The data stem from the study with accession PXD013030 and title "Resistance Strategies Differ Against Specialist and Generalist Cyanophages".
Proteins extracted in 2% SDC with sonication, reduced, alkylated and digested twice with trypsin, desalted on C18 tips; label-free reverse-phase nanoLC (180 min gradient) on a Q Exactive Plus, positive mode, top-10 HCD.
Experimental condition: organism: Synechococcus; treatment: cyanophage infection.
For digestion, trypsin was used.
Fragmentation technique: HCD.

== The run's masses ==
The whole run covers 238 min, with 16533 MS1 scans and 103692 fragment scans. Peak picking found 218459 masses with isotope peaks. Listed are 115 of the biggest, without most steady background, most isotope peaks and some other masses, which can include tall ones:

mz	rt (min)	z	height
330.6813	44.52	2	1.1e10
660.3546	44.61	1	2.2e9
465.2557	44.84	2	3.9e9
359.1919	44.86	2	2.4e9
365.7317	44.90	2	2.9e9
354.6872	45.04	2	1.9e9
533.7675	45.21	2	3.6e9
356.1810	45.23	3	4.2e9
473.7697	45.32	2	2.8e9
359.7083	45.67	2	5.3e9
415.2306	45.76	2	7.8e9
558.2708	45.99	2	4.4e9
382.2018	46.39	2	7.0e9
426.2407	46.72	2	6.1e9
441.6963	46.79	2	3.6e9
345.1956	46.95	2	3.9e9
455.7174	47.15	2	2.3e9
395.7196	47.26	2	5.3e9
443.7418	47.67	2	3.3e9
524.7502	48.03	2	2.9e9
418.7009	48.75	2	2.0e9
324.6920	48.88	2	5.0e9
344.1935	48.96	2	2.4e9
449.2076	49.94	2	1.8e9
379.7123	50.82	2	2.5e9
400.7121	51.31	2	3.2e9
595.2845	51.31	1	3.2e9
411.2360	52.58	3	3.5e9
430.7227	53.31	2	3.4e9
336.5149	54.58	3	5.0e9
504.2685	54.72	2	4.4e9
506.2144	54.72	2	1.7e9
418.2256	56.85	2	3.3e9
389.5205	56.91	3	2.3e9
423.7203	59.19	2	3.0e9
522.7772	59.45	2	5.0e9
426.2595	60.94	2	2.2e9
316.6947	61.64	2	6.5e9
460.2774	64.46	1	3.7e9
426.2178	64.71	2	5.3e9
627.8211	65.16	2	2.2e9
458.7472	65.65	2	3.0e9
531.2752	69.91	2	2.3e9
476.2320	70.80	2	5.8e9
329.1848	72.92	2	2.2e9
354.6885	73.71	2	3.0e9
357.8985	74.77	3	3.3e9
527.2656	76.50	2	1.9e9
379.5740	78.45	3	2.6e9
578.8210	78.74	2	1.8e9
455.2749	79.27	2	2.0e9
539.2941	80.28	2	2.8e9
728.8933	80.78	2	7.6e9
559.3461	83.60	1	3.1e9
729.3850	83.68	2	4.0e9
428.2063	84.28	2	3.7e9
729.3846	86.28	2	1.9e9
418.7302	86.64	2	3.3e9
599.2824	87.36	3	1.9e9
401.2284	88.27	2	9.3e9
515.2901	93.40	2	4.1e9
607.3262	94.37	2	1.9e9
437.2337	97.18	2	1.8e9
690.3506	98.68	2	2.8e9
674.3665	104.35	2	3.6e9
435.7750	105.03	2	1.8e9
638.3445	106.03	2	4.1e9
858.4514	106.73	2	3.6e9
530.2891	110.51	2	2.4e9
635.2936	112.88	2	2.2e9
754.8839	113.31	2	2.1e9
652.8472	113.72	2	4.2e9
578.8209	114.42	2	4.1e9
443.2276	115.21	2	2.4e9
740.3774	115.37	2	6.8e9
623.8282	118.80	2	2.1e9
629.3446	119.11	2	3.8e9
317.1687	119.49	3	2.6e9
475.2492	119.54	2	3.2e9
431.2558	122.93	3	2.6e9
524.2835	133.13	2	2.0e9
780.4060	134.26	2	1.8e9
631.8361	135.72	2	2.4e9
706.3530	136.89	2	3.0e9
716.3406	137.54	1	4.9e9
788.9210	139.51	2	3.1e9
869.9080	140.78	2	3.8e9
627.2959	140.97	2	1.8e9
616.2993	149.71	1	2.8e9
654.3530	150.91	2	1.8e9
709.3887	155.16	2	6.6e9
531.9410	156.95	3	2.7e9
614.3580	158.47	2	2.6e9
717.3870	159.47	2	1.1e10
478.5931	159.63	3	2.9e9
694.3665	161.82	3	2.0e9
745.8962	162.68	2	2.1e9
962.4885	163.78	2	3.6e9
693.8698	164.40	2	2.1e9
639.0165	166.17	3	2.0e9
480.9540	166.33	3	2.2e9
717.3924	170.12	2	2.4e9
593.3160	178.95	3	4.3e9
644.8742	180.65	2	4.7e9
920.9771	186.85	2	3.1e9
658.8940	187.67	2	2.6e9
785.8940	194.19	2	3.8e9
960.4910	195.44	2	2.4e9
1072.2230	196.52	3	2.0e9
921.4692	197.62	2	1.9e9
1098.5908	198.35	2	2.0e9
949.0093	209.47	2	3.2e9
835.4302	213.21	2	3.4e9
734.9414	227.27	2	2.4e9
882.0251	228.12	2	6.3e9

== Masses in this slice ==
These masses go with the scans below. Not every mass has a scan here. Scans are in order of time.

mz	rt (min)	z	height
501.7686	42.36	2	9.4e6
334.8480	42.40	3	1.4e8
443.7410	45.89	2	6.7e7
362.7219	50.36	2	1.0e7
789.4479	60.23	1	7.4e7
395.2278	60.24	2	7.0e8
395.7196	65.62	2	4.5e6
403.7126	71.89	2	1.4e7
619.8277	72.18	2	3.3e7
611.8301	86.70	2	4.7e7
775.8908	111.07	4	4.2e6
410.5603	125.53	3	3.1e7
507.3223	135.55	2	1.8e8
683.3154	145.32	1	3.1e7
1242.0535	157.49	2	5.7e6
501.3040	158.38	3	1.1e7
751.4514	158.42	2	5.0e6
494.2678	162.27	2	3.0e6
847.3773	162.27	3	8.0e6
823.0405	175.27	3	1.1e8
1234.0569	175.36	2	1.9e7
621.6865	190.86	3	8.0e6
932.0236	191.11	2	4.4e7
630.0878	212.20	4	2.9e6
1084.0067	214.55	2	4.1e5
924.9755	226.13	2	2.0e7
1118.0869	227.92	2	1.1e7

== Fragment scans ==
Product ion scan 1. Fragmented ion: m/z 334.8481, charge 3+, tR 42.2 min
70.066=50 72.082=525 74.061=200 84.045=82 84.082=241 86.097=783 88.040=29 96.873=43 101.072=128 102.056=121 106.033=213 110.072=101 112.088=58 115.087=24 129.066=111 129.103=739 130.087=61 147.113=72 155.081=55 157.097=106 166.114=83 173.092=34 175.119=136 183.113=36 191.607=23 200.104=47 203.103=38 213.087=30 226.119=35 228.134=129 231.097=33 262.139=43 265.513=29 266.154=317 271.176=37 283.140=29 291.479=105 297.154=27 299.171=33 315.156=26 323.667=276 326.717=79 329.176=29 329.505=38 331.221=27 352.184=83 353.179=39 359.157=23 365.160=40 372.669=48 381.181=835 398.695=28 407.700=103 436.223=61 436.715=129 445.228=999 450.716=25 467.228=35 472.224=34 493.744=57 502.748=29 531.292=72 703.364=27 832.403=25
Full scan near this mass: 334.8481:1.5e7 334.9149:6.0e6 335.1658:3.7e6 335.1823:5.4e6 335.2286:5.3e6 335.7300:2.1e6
Suggested sequence: LKDDAERR
Confidence: good, 90%
Explained peaks: 175.119 is y1, 331.221 is y2, 166.114 is y2^2, 266.154 is y4^2, 323.667 is y5^2, 381.181 is y6^2, 445.228 is y7^2, 297.154 is y7^3, 315.156 is y5-17^2, 372.669 is y6-17^2, 436.223 is y7-18^2, 436.715 is y7-17^2, 329.176 is parent-17^3, 359.157 is int(KDD), 84.045 is imm(E-18), 84.082 is imm(K-17), 86.097 is imm(L/I), 88.040 is imm(D), 102.056 is imm(E), 112.088 is imm(R-17)

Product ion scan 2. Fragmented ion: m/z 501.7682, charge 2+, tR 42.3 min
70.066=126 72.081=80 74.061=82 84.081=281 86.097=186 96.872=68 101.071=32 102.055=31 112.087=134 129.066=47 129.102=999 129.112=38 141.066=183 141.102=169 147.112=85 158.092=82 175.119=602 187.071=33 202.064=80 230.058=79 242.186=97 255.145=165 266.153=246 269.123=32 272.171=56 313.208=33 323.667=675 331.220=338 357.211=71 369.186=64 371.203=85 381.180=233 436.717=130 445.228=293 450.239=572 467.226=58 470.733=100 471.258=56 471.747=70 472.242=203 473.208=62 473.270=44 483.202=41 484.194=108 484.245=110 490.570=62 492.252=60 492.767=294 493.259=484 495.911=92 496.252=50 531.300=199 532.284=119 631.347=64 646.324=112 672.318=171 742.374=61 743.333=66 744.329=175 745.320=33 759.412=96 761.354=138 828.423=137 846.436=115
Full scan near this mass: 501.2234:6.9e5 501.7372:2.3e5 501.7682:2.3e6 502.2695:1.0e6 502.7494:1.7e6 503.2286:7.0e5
The same neutral mass as scan 1, at another charge and at about the same time. The peaks in common include that scan's y1, y2, y4^2, y5^2, y6^2 and y7^2.
Suggested sequence: LKDDAERR
Confidence: good, 90%
Explained peaks: 175.119 is y1, 331.220 is y2, 531.300 is y4, 266.153 is y4^2, 646.324 is y5, 323.667 is y5^2, 761.354 is y6, 381.180 is y6^2, 445.228 is y7^2, 242.186 is b2, 357.211 is b3, 472.242 is b4, 672.318 is b6, 828.423 is b7, 158.092 is y1-17, 313.208 is y2-18, 744.329 is y6-17, 436.717 is y7-17^2, 492.767 is parent-18^2, 493.259 is parent-17^2, 187.071 is int(DA), 84.081 is imm(K-17), 86.097 is imm(L/I), 102.055 is imm(E), 112.087 is imm(R-17), 129.112 is imm(R)

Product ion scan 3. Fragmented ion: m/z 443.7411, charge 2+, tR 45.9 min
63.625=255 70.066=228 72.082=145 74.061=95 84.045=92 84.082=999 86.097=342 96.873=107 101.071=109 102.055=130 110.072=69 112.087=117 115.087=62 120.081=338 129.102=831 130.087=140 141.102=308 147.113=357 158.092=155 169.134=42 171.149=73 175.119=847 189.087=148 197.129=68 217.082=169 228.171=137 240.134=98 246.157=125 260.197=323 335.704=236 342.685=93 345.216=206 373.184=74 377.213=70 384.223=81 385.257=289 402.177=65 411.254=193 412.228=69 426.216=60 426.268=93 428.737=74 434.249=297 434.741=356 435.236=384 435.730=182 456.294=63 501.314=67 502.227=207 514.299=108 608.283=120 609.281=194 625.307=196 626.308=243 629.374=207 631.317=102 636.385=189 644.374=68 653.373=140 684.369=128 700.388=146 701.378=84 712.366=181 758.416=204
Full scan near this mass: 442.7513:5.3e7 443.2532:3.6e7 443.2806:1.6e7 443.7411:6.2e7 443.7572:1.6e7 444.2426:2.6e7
Suggested sequence: SEREPLR
Confidence: good, 95%
Explained peaks: 175.119 is y1, 385.257 is y3, 514.299 is y4, 335.704 is y5^2, 217.082 is b2, 373.184 is b3, 502.227 is b4, 712.366 is b6, 158.092 is y1-17, 653.373 is y5-17, 189.087 is a2, 684.369 is a6, 434.741 is parent-18^2, 70.066 is imm(P), 84.045 is imm(E-18), 86.097 is imm(L/I), 102.055 is imm(E), 112.087 is imm(R-17)

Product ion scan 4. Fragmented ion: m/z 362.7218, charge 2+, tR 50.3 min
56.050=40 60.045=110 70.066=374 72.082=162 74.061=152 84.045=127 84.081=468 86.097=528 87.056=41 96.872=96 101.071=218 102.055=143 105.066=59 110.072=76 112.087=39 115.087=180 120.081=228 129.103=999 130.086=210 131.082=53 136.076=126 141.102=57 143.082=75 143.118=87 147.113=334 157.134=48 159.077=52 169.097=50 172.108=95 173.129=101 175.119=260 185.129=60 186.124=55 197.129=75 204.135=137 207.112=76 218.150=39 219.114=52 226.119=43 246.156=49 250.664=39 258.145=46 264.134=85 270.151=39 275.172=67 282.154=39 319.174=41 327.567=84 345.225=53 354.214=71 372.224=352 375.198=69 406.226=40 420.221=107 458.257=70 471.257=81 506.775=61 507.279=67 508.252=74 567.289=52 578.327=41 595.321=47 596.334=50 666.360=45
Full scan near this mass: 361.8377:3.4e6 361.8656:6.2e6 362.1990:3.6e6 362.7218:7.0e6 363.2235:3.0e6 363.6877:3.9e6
Suggested sequence: (pyro)-QLKPAGK
Confidence: firm, 99%
Explained peaks: 147.113 is y1, 204.135 is y2, 275.172 is y3, 372.224 is y4, 250.664 is y5^2, 578.327 is b6, 129.103 is y1-18, 130.086 is y1-17, 186.124 is y2-18, 258.145 is y3-17, 354.214 is y4-18, 207.112 is b2-18, 84.045 is a1, 197.129 is a2, 226.119 is int(PAG), 70.066 is imm(P), 84.081 is imm(K-17), 86.097 is imm(L/I), 101.071 is imm(Q)

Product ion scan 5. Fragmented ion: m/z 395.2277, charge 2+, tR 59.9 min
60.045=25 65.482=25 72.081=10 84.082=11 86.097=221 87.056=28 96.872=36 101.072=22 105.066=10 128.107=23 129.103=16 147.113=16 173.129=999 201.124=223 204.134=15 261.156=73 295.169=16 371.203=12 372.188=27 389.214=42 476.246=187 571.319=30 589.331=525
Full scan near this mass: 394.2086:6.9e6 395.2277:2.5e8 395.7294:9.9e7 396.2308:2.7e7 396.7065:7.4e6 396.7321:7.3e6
Suggested sequence: SILSQGGK
Confidence: firm, 99%
Explained peaks: 147.113 is y1, 204.134 is y2, 261.156 is y3, 389.214 is y4, 476.246 is y5, 589.331 is y6, 295.169 is y6^2, 201.124 is b2, 129.103 is y1-18, 371.203 is y4-18, 372.188 is y4-17, 571.319 is y6-18, 60.045 is a1, 173.129 is a2, 84.082 is imm(K-17), 86.097 is imm(L/I), 101.072 is imm(Q)

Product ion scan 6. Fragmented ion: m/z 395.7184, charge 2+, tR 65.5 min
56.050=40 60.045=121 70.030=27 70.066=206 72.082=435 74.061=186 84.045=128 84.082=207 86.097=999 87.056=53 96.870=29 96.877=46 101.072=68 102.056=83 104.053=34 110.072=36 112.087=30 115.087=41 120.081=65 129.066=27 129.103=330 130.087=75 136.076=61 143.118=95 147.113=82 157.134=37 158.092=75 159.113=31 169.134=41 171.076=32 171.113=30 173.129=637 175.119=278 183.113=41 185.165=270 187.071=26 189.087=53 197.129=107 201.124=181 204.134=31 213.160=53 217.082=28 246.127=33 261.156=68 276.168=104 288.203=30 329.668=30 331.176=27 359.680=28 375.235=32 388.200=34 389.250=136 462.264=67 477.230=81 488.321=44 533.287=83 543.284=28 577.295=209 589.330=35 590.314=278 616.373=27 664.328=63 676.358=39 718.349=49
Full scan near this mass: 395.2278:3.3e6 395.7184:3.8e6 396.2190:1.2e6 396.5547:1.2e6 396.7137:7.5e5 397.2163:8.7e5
Against scan 5, the neutral mass is about 0.98 Da heavier. Recurring here: that scan's b2, y1, y2 and y3. Moved by the same mass: scan 5's y5 to 477.230, y6 to 590.314.
Suggested sequence: SILSQ(deam)GGK
Confidence: fair, 75%
Explained peaks: 147.113 is y1, 204.134 is y2, 261.156 is y3, 477.230 is y5, 590.314 is y6, 201.124 is b2, 129.103 is y1-18, 130.087 is y1-17, 183.113 is b2-18, 60.045 is a1, 173.129 is a2, 84.082 is imm(K-17), 86.097 is imm(L/I)

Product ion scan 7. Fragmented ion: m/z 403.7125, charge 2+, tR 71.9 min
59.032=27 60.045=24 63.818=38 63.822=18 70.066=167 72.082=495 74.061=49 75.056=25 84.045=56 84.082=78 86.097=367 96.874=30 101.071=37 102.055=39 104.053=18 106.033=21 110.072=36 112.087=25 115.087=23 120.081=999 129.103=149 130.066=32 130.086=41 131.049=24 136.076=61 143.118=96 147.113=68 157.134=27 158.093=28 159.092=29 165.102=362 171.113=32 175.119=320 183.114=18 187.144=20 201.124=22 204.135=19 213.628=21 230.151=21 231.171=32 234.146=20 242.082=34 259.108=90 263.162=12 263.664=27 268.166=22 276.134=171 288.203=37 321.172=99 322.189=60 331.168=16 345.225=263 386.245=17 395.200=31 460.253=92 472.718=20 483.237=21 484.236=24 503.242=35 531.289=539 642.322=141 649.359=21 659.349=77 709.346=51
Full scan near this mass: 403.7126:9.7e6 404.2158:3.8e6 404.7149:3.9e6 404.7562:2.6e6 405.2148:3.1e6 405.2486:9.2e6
Suggested sequence: FQADGIR
Confidence: firm, 99%
Explained peaks: 175.119 is y1, 288.203 is y2, 345.225 is y3, 460.253 is y4, 531.289 is y5, 659.349 is y6, 276.134 is b2, 158.093 is y1-17, 642.322 is y6-17, 321.172 is y6-18^2, 259.108 is b2-17, 395.200 is parent-17^2, 143.118 is int(GI-28), 171.113 is int(GI), 84.045 is imm(Q-17), 86.097 is imm(L/I), 101.071 is imm(Q), 112.087 is imm(R-17), 120.081 is imm(F)

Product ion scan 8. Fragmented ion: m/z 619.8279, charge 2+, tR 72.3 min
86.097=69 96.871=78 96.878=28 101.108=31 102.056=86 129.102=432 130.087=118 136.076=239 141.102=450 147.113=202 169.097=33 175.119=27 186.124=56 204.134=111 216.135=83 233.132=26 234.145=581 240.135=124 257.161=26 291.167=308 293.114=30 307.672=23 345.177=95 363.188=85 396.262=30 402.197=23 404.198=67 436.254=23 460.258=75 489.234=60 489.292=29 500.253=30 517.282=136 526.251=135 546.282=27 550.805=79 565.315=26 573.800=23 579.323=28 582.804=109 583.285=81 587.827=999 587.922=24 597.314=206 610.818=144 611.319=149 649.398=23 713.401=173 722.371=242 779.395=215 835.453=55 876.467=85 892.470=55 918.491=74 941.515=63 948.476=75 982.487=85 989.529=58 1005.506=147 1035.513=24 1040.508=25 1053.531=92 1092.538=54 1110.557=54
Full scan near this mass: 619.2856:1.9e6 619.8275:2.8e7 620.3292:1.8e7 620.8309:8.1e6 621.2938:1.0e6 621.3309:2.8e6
Suggested sequence: K(cam)AM(ox)LPVYESK
Confidence: tentative, 50%
Other candidates: (cam)-KAM(ox)LPVYESK [tentative, 40%]
The fragments leave the site open.
Explained peaks, taking the likeliest candidate: 147.113 is y1, 234.145 is y2, 363.188 is y3, 526.251 is y4, 722.371 is y6, 835.453 is y7, 982.487 is y8, 1053.531 is y9, 257.161 is b2, 404.198 is b3, 517.282 is b4, 307.672 is b5^2, 713.401 is b6, 876.467 is b7, 1005.506 is b8, 1092.538 is b9, 129.102 is y1-18, 130.087 is y1-17, 216.135 is y2-18, 345.177 is y3-18, 918.491 is y8-64, 989.529 is y9-64, 1035.513 is y9-18, 240.135 is b2-17, 500.253 is b4-17, 649.398 is b6-64, 941.515 is b8-64, 587.827 is parent-64^2, 610.818 is parent-18^2, 611.319 is parent-17^2, 293.114 is int(YE), 489.234 is int(PVYE), 86.097 is imm(L/I), 101.108 is imm(K), 102.056 is imm(E), 136.076 is imm(Y)

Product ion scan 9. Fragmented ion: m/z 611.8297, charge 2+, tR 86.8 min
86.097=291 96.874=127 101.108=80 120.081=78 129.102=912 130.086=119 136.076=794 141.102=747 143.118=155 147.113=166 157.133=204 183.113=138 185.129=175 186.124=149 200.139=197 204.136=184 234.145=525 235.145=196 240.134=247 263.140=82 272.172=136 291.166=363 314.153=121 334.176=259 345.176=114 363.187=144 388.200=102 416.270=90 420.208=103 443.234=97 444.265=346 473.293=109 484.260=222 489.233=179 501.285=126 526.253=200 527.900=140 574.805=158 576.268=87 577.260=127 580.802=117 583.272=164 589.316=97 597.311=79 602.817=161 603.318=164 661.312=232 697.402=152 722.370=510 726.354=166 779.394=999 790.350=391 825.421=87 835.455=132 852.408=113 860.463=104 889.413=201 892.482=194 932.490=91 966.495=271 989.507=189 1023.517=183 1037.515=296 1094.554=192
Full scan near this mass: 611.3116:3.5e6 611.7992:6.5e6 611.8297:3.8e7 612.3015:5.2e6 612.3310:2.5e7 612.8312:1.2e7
Suggested sequence: no confident match

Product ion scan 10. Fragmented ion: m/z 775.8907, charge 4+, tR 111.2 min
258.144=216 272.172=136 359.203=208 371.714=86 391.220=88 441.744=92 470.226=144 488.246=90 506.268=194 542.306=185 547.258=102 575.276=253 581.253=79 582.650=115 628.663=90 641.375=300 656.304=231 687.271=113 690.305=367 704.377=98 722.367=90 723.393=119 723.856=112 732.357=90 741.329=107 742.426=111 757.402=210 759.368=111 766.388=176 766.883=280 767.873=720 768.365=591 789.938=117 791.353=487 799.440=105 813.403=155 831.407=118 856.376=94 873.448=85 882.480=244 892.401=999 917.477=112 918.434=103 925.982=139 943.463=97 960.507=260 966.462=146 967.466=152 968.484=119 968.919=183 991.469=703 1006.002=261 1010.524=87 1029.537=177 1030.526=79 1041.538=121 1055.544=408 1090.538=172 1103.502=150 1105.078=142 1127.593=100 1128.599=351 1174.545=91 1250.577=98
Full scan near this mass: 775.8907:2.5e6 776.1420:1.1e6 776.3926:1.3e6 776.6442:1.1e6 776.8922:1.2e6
Suggested sequence: RGGSALVTGTEVKPPQGGASC(cam)VVTTDSESPR
Confidence: firm, 99%
Explained peaks: 272.172 is y2, 359.203 is y3, 488.246 is y4, 575.276 is y5, 690.305 is y6, 791.353 is y7, 892.401 is y8, 991.469 is y9, 1090.538 is y10, 1250.577 is y11, 542.306 is b6, 641.375 is b7, 742.426 is b8, 371.714 is b8^2, 799.440 is b9, 1029.537 is b11, 1128.599 is b12, 789.938 is b16^2, 882.480 is b19^2, 925.982 is b20^2, 1006.002 is b21^2, 1055.544 is b22^2, 1105.078 is b23^2, 391.220 is b9-18^2, 441.744 is b10-18^2, 506.268 is b11-18^2, 917.477 is b20-17^2, 258.144 is int(VTG)

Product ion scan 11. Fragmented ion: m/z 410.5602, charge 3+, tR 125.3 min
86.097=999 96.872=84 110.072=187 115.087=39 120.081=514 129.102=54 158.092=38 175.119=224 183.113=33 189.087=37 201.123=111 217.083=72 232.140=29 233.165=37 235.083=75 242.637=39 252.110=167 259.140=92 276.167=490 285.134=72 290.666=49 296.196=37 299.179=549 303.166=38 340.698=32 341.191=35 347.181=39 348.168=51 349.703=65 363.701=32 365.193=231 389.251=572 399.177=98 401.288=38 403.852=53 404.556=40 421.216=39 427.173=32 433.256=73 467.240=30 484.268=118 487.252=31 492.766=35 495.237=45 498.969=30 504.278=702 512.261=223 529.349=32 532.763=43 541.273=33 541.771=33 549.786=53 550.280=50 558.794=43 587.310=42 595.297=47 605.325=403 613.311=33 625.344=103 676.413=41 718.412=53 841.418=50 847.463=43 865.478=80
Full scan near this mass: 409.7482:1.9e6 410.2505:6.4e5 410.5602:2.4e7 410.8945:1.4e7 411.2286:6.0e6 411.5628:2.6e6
Suggested sequence: LNHFLTDITR
Confidence: firm, 99%
Explained peaks: 175.119 is y1, 276.167 is y2, 389.251 is y3, 504.278 is y4, 605.325 is y5, 303.166 is y5^2, 718.412 is y6, 865.478 is y7, 558.794 is y9^2, 365.193 is b3, 512.261 is b4, 625.344 is b5, 363.701 is b6^2, 841.418 is b7, 421.216 is b7^2, 158.092 is y1-17, 259.140 is y2-17, 487.252 is y4-17, 587.310 is y5-18, 847.463 is y7-18, 492.766 is y8-18^2, 549.786 is y9-18^2, 550.280 is y9-17^2, 347.181 is b3-18, 348.168 is b3-17, 495.237 is b4-17, 484.268 is a4, 404.556 is parent-18^3, 189.087 is int(TD-28), 217.083 is int(TD), 252.110 is int(NH), 285.134 is int(HF), 399.177 is int(NHF), 86.097 is imm(L/I), 110.072 is imm(H), 120.081 is imm(F)

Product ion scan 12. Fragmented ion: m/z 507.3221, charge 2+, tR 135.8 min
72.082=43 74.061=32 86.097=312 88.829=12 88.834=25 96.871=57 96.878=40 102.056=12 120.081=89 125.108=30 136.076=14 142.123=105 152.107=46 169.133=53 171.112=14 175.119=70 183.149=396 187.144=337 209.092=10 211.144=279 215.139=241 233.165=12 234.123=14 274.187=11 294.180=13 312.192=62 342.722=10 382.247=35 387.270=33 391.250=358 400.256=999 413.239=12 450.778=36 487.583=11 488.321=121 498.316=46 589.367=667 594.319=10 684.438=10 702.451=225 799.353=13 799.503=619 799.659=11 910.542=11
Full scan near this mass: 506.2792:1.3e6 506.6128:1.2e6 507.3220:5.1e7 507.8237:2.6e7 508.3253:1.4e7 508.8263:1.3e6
Suggested sequence: LTPLTTIVR
Confidence: firm, 99%
Explained peaks: 175.119 is y1, 274.187 is y2, 387.270 is y3, 488.321 is y4, 589.367 is y5, 702.451 is y6, 799.503 is y7, 400.256 is y7^2, 450.778 is y8^2, 215.139 is b2, 312.192 is b3, 684.438 is y6-18, 342.722 is y6-18^2, 391.250 is y7-18^2, 294.180 is b3-18, 187.144 is a2, 498.316 is parent-18^2, 183.149 is int(PL-28), 211.144 is int(PL), 413.239 is int(TPLT), 72.082 is imm(V), 74.061 is imm(T), 86.097 is imm(L/I)

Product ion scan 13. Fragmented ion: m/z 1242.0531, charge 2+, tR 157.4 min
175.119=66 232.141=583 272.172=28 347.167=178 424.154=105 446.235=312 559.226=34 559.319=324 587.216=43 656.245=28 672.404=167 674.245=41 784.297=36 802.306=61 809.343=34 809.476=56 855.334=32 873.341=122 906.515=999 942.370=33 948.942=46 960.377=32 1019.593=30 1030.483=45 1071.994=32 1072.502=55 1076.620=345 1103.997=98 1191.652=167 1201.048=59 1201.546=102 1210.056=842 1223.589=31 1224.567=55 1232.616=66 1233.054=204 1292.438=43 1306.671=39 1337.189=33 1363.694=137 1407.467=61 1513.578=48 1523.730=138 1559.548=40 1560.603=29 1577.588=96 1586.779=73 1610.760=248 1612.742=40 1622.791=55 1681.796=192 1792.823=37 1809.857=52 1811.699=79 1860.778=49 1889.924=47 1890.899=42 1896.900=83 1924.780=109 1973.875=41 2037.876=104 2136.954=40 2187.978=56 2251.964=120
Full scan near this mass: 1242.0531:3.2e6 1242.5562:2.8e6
Suggested sequence: FEM(ox)YSQASC(cam)GDDGLPHLIVDGR
Confidence: firm, 99%
Explained peaks: 175.119 is y1, 232.141 is y2, 347.167 is y3, 446.235 is y4, 559.319 is y5, 672.404 is y6, 906.515 is y8, 1019.593 is y9, 1076.620 is y10, 1191.652 is y11, 1306.671 is y12, 1363.694 is y13, 1523.730 is y14, 1610.760 is y15, 1681.796 is y16, 1809.857 is y17, 1896.900 is y18, 948.942 is y18^2, 1030.483 is y19^2, 1103.997 is y20^2, 424.154 is b3, 587.216 is b4, 674.245 is b5, 802.306 is b6, 873.341 is b7, 960.377 is b8, 1577.588 is b14, 1811.699 is b16, 1924.780 is b17, 2037.876 is b18, 2136.954 is b19, 2251.964 is b20, 1792.823 is y17-17, 1071.994 is y20-64^2, 656.245 is b5-18, 784.297 is b6-18, 809.343 is b7-64, 855.334 is b7-18, 942.370 is b8-18, 1860.778 is b17-64, 1973.875 is b18-64, 2187.978 is b20-64, 559.226 is a4, 1210.056 is parent-64^2, 1233.054 is parent-18^2, 1072.502 is y20-64^2 13C

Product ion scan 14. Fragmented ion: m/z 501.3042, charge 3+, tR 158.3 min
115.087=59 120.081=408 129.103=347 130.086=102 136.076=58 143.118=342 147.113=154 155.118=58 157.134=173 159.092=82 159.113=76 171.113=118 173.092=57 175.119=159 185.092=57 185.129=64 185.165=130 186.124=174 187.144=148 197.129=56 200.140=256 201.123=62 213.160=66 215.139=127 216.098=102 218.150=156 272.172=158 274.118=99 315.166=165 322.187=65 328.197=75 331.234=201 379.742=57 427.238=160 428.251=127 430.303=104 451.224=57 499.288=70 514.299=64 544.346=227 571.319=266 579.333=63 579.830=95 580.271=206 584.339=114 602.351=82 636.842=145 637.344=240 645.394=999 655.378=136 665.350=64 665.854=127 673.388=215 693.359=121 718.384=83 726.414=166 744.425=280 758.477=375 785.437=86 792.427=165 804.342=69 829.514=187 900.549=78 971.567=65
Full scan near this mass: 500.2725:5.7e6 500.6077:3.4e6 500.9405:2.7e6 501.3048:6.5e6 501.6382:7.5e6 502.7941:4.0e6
Suggested sequence: GKTTLTAAITNVLAK
Confidence: firm, 99%
Explained peaks: 147.113 is y1, 218.150 is y2, 331.234 is y3, 430.303 is y4, 544.346 is y5, 645.394 is y6, 758.477 is y7, 379.742 is y7^2, 829.514 is y8, 900.549 is y9, 186.124 is b2, 602.351 is b6, 673.388 is b7, 744.425 is b8, 129.103 is y1-18, 130.086 is y1-17, 200.140 is y2-18, 201.123 is y2-17, 584.339 is b6-18, 655.378 is b7-18, 726.414 is b8-18, 157.134 is int(AI-28), 173.092 is int(TA), 185.129 is int(AI), 185.165 is int(VL-28), 187.144 is int(TL-28), 197.129 is int(TL-18), 213.160 is int(VL), 215.139 is int(TL), 216.098 is int(TN), 315.166 is int(TNV), 428.251 is int(ITNV)

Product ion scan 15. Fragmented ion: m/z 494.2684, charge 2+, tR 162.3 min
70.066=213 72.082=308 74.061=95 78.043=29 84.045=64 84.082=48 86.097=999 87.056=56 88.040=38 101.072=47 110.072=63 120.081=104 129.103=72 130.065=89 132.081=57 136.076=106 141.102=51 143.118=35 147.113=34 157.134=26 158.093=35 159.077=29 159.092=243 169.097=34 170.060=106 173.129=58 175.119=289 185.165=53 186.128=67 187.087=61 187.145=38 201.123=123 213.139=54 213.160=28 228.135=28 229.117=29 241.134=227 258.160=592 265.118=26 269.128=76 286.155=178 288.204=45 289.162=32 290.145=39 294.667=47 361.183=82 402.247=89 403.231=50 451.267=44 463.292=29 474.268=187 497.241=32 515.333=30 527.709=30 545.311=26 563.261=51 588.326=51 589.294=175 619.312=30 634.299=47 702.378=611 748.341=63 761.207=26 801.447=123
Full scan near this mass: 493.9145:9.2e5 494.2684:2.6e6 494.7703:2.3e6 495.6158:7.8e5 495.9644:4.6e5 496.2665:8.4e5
Suggested sequence: WVLDLADR
Confidence: firm, 99%
Explained peaks: 175.119 is y1, 290.145 is y2, 361.183 is y3, 474.268 is y4, 589.294 is y5, 702.378 is y6, 801.447 is y7, 286.155 is b2, 158.093 is y1-17, 258.160 is a2, 185.165 is int(VL-28), 201.123 is int(LD-28), 213.160 is int(VL), 229.117 is int(LD), 72.082 is imm(V), 86.097 is imm(L/I), 88.040 is imm(D), 159.092 is imm(W)

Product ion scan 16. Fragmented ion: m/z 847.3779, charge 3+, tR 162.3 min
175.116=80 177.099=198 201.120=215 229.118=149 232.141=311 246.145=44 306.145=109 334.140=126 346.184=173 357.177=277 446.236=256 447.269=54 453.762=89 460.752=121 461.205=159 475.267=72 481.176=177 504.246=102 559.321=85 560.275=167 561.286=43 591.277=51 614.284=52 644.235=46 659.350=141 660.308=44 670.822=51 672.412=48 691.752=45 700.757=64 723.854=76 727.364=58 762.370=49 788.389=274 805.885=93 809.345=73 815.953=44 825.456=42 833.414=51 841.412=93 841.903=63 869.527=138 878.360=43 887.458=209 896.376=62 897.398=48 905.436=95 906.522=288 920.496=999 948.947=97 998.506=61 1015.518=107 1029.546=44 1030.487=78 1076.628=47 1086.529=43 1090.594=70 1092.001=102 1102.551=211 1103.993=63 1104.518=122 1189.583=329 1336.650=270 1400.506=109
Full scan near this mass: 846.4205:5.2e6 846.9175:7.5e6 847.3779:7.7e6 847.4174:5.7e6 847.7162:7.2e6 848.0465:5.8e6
Relative to scan 13, this peptide measures about 57.02 Da heavier. Shared peaks include that scan's y4, y5, y6, y8, y10, y18^2, y19^2 and y20^2. Shifted by that mass: that scan's b3 to 481.176, b4 to 644.235.
Suggested sequence: (cam)-FEM(ox)YSQASC(cam)GDDGLPHLIVDGR
Confidence: fair, 65%
Other candidates: FE(cam)M(ox)YSQASC(cam)GDDGLPHLIVDGR [speculative, 10%]
The fragments leave the site open.
Explained peaks, taking the likeliest candidate: 175.116 is y1, 232.141 is y2, 446.236 is y4, 559.321 is y5, 672.412 is y6, 906.522 is y8, 453.762 is y8^2, 1076.628 is y10, 762.370 is y14^2, 805.885 is y15^2, 841.412 is y16^2, 905.436 is y17^2, 948.947 is y18^2, 1030.487 is y19^2, 1103.993 is y20^2, 334.140 is b2, 481.176 is b3, 644.235 is b4, 1400.506 is b12-64, 177.099 is a1, 306.145 is a2

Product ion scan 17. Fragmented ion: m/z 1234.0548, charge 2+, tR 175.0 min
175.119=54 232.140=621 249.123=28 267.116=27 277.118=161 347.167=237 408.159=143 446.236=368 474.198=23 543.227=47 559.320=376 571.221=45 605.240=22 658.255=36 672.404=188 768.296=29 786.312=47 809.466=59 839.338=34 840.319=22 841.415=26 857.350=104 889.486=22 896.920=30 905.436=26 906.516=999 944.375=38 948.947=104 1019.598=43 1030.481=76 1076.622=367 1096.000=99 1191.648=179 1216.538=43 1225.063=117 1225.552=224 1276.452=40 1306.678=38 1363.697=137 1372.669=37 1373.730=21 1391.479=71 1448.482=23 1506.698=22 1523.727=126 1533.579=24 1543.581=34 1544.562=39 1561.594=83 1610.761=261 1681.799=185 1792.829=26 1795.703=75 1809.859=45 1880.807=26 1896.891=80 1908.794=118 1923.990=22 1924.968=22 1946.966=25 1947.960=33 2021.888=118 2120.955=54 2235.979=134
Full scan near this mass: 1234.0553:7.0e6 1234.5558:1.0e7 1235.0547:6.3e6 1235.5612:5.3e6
Compared with scan 13, this peptide measures about 16.00 Da lighter. Shared peaks include scan 13's y13, y14, y15, y16, y17, y18, y18^2 and y19^2. Shifted by that mass: that scan's b3 to 408.159, b4 to 571.221, b5 to 658.255, b6 to 786.312, b7 to 857.350.
Suggested sequence: FEMYSQASC(cam)GDDGLPHLIVDGR
Confidence: firm, 99%
Explained peaks: 175.119 is y1, 232.140 is y2, 347.167 is y3, 446.236 is y4, 559.320 is y5, 672.404 is y6, 809.466 is y7, 906.516 is y8, 1019.598 is y9, 1076.622 is y10, 1191.648 is y11, 1306.678 is y12, 1363.697 is y13, 1523.727 is y14, 1610.761 is y15, 1681.799 is y16, 1809.859 is y17, 905.436 is y17^2, 1896.891 is y18, 948.947 is y18^2, 1030.481 is y19^2, 1096.000 is y20^2, 277.118 is b2, 408.159 is b3, 571.221 is b4, 658.255 is b5, 786.312 is b6, 857.350 is b7, 944.375 is b8, 1276.452 is b11, 1391.479 is b12, 1561.594 is b14, 1795.703 is b16, 1908.794 is b17, 2021.888 is b18, 2120.955 is b19, 2235.979 is b20, 889.486 is y8-17, 1506.698 is y14-17, 1792.829 is y17-17, 896.920 is y17-17^2, 768.296 is b6-18, 839.338 is b7-18, 840.319 is b7-17, 1543.581 is b14-18, 1544.562 is b14-17, 249.123 is a2, 543.227 is a4, 1880.807 is a17, 1225.552 is parent-17^2

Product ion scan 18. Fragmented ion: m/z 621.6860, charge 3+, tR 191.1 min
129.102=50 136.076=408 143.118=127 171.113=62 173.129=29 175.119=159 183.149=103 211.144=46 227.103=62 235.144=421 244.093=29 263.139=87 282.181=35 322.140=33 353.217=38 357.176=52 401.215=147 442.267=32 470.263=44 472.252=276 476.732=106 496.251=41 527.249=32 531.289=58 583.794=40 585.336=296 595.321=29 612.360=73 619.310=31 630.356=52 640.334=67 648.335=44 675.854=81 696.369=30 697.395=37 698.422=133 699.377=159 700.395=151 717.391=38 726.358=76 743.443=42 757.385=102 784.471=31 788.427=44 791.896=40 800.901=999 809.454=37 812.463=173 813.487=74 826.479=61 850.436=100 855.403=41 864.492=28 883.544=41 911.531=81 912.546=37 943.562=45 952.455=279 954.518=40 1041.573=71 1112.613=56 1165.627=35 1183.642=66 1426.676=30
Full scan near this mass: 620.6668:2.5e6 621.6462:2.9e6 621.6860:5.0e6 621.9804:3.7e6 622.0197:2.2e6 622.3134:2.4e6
Suggested sequence: GLLDAPIAASGAQLIAPER
Confidence: firm, 99%
Explained peaks: 175.119 is y1, 401.215 is y3, 472.252 is y4, 585.336 is y5, 698.422 is y6, 826.479 is y7, 1041.573 is y10, 1112.613 is y11, 1183.642 is y12, 697.395 is y14^2, 171.113 is b2, 470.263 is b5, 1165.627 is b13, 809.454 is y7-17, 143.118 is a2, 442.267 is a5, 282.181 is int(API), 353.217 is int(APIA)

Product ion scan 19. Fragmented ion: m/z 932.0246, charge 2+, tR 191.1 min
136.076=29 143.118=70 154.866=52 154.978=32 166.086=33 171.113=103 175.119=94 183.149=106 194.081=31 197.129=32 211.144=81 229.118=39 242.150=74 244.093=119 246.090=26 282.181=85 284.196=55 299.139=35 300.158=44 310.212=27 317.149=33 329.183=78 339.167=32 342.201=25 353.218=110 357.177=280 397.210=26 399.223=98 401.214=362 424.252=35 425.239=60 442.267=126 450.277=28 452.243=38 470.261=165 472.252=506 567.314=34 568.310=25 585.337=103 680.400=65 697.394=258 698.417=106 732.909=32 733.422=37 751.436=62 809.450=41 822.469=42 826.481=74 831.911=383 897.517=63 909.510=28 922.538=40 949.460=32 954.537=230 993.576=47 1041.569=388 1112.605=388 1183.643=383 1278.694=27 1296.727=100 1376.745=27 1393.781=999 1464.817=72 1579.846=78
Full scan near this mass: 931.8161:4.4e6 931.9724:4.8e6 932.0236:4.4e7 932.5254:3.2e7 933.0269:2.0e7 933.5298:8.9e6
Same neutral mass as scan 18, at another charge and at about the same time. The peaks in common include that scan's y4, y5, y6, y7, y10, y11, y12 and y14^2.
Suggested sequence: GLLDAPIAASGAQLIAPER
Confidence: firm, 99%
Explained peaks: 175.119 is y1, 401.214 is y3, 472.252 is y4, 585.337 is y5, 698.417 is y6, 826.481 is y7, 897.517 is y8, 954.537 is y9, 1041.569 is y10, 1112.605 is y11, 1183.643 is y12, 1296.727 is y13, 1393.781 is y14, 697.394 is y14^2, 1464.817 is y15, 732.909 is y15^2, 1579.846 is y16, 171.113 is b2, 284.196 is b3, 399.223 is b4, 470.261 is b5, 567.314 is b6, 680.400 is b7, 751.436 is b8, 822.469 is b9, 909.510 is b10, 568.310 is y5-17, 809.450 is y7-17, 1376.745 is y14-17, 733.422 is b8-18, 143.118 is a2, 442.267 is a5, 183.149 is int(PI-28), 211.144 is int(PI), 229.118 is int(LD), 242.150 is int(QL), 282.181 is int(API), 300.158 is int(LDA), 342.201 is int(LLD), 353.218 is int(APIA), 397.210 is int(LDAP)

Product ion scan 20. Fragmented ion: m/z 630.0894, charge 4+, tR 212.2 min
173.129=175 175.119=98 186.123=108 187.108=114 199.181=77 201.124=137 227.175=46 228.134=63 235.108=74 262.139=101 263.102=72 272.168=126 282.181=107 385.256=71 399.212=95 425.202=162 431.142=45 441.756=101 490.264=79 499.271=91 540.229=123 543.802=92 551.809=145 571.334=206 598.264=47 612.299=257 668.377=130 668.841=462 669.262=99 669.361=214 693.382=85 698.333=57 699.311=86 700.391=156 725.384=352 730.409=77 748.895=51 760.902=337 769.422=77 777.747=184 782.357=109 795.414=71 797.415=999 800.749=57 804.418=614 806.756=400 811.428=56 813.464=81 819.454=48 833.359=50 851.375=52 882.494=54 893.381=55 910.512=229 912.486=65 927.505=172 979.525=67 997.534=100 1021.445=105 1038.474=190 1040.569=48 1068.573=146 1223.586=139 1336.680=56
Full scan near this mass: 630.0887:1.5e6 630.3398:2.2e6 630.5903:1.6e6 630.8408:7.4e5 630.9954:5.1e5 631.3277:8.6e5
Suggested sequence: VSIRPDEISAILK(cam)QQIEDYDK
Confidence: good, 90%
Explained peaks: 262.139 is y2, 425.202 is y3, 540.229 is y4, 782.357 is y6, 1038.474 is y8, 1223.586 is y9, 612.299 is y9^2, 1336.680 is y10, 668.841 is y10^2, 725.384 is y11^2, 760.902 is y12^2, 804.418 is y13^2, 777.747 is y19^3, 806.756 is y20^3, 187.108 is b2, 668.377 is b6, 797.415 is b7, 399.212 is b7^2, 997.534 is b9, 499.271 is b9^2, 1068.573 is b10, 893.381 is y7-17, 1021.445 is y8-17, 795.414 is y13-18^2, 282.181 is b3-18, 979.525 is b9-18, 490.264 is b9-18^2, 769.422 is a7, 1040.569 is a10, 173.129 is int(SI-28), 199.181 is int(IL-28), 201.124 is int(SI), 227.175 is int(IL)

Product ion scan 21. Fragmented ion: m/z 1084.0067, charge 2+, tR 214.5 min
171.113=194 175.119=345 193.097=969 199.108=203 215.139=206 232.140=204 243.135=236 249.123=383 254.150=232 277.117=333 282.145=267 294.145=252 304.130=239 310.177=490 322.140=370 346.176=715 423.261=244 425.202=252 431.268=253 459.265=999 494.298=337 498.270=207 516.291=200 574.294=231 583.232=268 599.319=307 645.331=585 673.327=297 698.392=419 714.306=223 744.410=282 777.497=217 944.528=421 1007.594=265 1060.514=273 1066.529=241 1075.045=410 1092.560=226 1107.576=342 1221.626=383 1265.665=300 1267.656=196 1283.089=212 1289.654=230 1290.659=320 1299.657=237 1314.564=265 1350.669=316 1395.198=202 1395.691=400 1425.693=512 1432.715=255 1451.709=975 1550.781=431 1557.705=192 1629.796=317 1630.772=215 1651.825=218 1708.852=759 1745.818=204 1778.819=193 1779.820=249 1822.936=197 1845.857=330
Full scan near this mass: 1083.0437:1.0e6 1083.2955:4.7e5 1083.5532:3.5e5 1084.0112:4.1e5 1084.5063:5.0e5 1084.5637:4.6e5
Suggested sequence: (cam)-YTTDGFC(cam)EETEGLLALYK
Confidence: fair, 65%
Explained peaks: 310.177 is y2, 423.261 is y3, 494.298 is y4, 777.497 is y7, 1265.665 is y11, 1425.693 is y12, 1629.796 is y14, 1845.857 is y16, 322.140 is b2, 304.130 is b2-18, 193.097 is a1, 294.145 is a2

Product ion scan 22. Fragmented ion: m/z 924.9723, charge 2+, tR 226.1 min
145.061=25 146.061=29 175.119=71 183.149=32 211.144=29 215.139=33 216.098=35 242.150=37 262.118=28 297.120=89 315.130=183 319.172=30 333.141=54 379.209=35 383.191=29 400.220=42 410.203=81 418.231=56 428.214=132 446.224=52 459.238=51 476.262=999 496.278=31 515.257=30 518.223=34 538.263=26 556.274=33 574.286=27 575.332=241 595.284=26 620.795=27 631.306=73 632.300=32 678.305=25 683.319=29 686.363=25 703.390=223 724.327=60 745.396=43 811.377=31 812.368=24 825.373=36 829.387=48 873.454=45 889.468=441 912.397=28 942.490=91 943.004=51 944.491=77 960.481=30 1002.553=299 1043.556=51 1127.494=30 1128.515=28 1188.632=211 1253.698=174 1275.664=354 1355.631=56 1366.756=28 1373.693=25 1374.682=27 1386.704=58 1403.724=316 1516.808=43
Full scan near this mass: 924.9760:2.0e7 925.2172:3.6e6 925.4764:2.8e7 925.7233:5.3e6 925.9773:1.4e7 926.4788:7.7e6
Suggested sequence: GSSTIQSWLWQVPGFR
Confidence: firm, 99%
Explained peaks: 175.119 is y1, 379.209 is y3, 476.262 is y4, 575.332 is y5, 703.390 is y6, 889.468 is y7, 1002.553 is y8, 1188.632 is y9, 1275.664 is y10, 1403.724 is y11, 1516.808 is y12, 145.061 is b2, 333.141 is b4, 446.224 is b5, 574.286 is b6, 960.481 is b9, 1373.693 is b12, 459.238 is y4-17, 686.363 is y6-17, 1386.704 is y11-17, 315.130 is b4-18, 428.214 is b5-18, 556.274 is b6-18, 829.387 is b8-18, 418.231 is a5, 215.139 is int(TI), 216.098 is int(QS), 242.150 is int(IQ)

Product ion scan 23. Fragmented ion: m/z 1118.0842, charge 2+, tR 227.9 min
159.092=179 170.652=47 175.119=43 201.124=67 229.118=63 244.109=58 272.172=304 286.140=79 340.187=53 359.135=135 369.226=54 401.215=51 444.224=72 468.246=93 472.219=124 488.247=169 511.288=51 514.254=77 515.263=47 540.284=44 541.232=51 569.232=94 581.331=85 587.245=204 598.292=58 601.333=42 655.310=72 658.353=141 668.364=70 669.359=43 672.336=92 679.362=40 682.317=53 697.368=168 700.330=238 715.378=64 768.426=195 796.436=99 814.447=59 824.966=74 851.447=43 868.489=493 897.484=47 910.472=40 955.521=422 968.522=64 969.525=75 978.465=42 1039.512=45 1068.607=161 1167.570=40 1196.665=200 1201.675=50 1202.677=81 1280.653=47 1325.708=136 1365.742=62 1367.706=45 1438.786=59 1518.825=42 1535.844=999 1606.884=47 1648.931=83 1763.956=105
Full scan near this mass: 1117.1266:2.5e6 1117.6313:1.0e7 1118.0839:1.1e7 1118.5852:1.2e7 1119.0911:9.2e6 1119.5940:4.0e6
Suggested sequence: DLGWDLPLEQLSPLGLSEPR
Confidence: firm, 99%
Explained peaks: 175.119 is y1, 272.172 is y2, 401.215 is y3, 488.247 is y4, 601.333 is y5, 658.353 is y6, 868.489 is y8, 955.521 is y9, 1068.607 is y10, 1196.665 is y11, 1325.708 is y12, 1438.786 is y13, 1535.844 is y14, 768.426 is y14^2, 1648.931 is y15, 824.966 is y15^2, 1763.956 is y16, 229.118 is b2, 286.140 is b3, 472.219 is b4, 587.245 is b5, 700.330 is b6, 910.472 is b8, 1039.512 is b9, 1167.570 is b10, 1280.653 is b11, 1518.825 is y14-17, 569.232 is b5-18, 682.317 is b6-18, 201.124 is a2, 444.224 is a4, 672.336 is a6, 244.109 is int(GW), 340.187 is int(PLE), 359.135 is int(GWD), 468.246 is int(PLEQ), 581.331 is int(PLEQL), 668.364 is int(PLEQLS), 159.092 is imm(W)

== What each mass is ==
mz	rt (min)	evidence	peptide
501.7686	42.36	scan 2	LKDDAERR
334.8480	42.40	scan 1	LKDDAERR
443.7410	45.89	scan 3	SEREPLR
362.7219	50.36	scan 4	(pyro)-QLKPAGK
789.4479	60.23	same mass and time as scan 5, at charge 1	SILSQGGK
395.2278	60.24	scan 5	SILSQGGK
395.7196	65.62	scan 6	SILSQ(deam)GGK (uncertain)
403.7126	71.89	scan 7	FQADGIR
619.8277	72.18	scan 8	K(cam)AM(ox)LPVYESK (site uncertain)
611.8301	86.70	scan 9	no label
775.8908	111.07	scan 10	RGGSALVTGTEVKPPQGGASC(cam)VVTTDSESPR
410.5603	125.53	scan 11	LNHFLTDITR
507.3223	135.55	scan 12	LTPLTTIVR
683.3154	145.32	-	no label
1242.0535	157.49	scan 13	FEM(ox)YSQASC(cam)GDDGLPHLIVDGR
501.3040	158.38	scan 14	GKTTLTAAITNVLAK
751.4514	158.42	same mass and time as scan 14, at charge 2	GKTTLTAAITNVLAK
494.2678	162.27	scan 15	WVLDLADR
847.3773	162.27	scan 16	(cam)-FEM(ox)YSQASC(cam)GDDGLPHLIVDGR (uncertain)
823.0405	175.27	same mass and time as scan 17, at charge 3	FEMYSQASC(cam)GDDGLPHLIVDGR
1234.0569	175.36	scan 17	FEMYSQASC(cam)GDDGLPHLIVDGR
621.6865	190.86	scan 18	GLLDAPIAASGAQLIAPER
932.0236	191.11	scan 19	GLLDAPIAASGAQLIAPER
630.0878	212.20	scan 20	VSIRPDEISAILK(cam)QQIEDYDK
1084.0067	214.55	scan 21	(cam)-YTTDGFC(cam)EETEGLLALYK (uncertain)
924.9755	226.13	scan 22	GSSTIQSWLWQVPGFR
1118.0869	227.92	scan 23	DLGWDLPLEQLSPLGLSEPR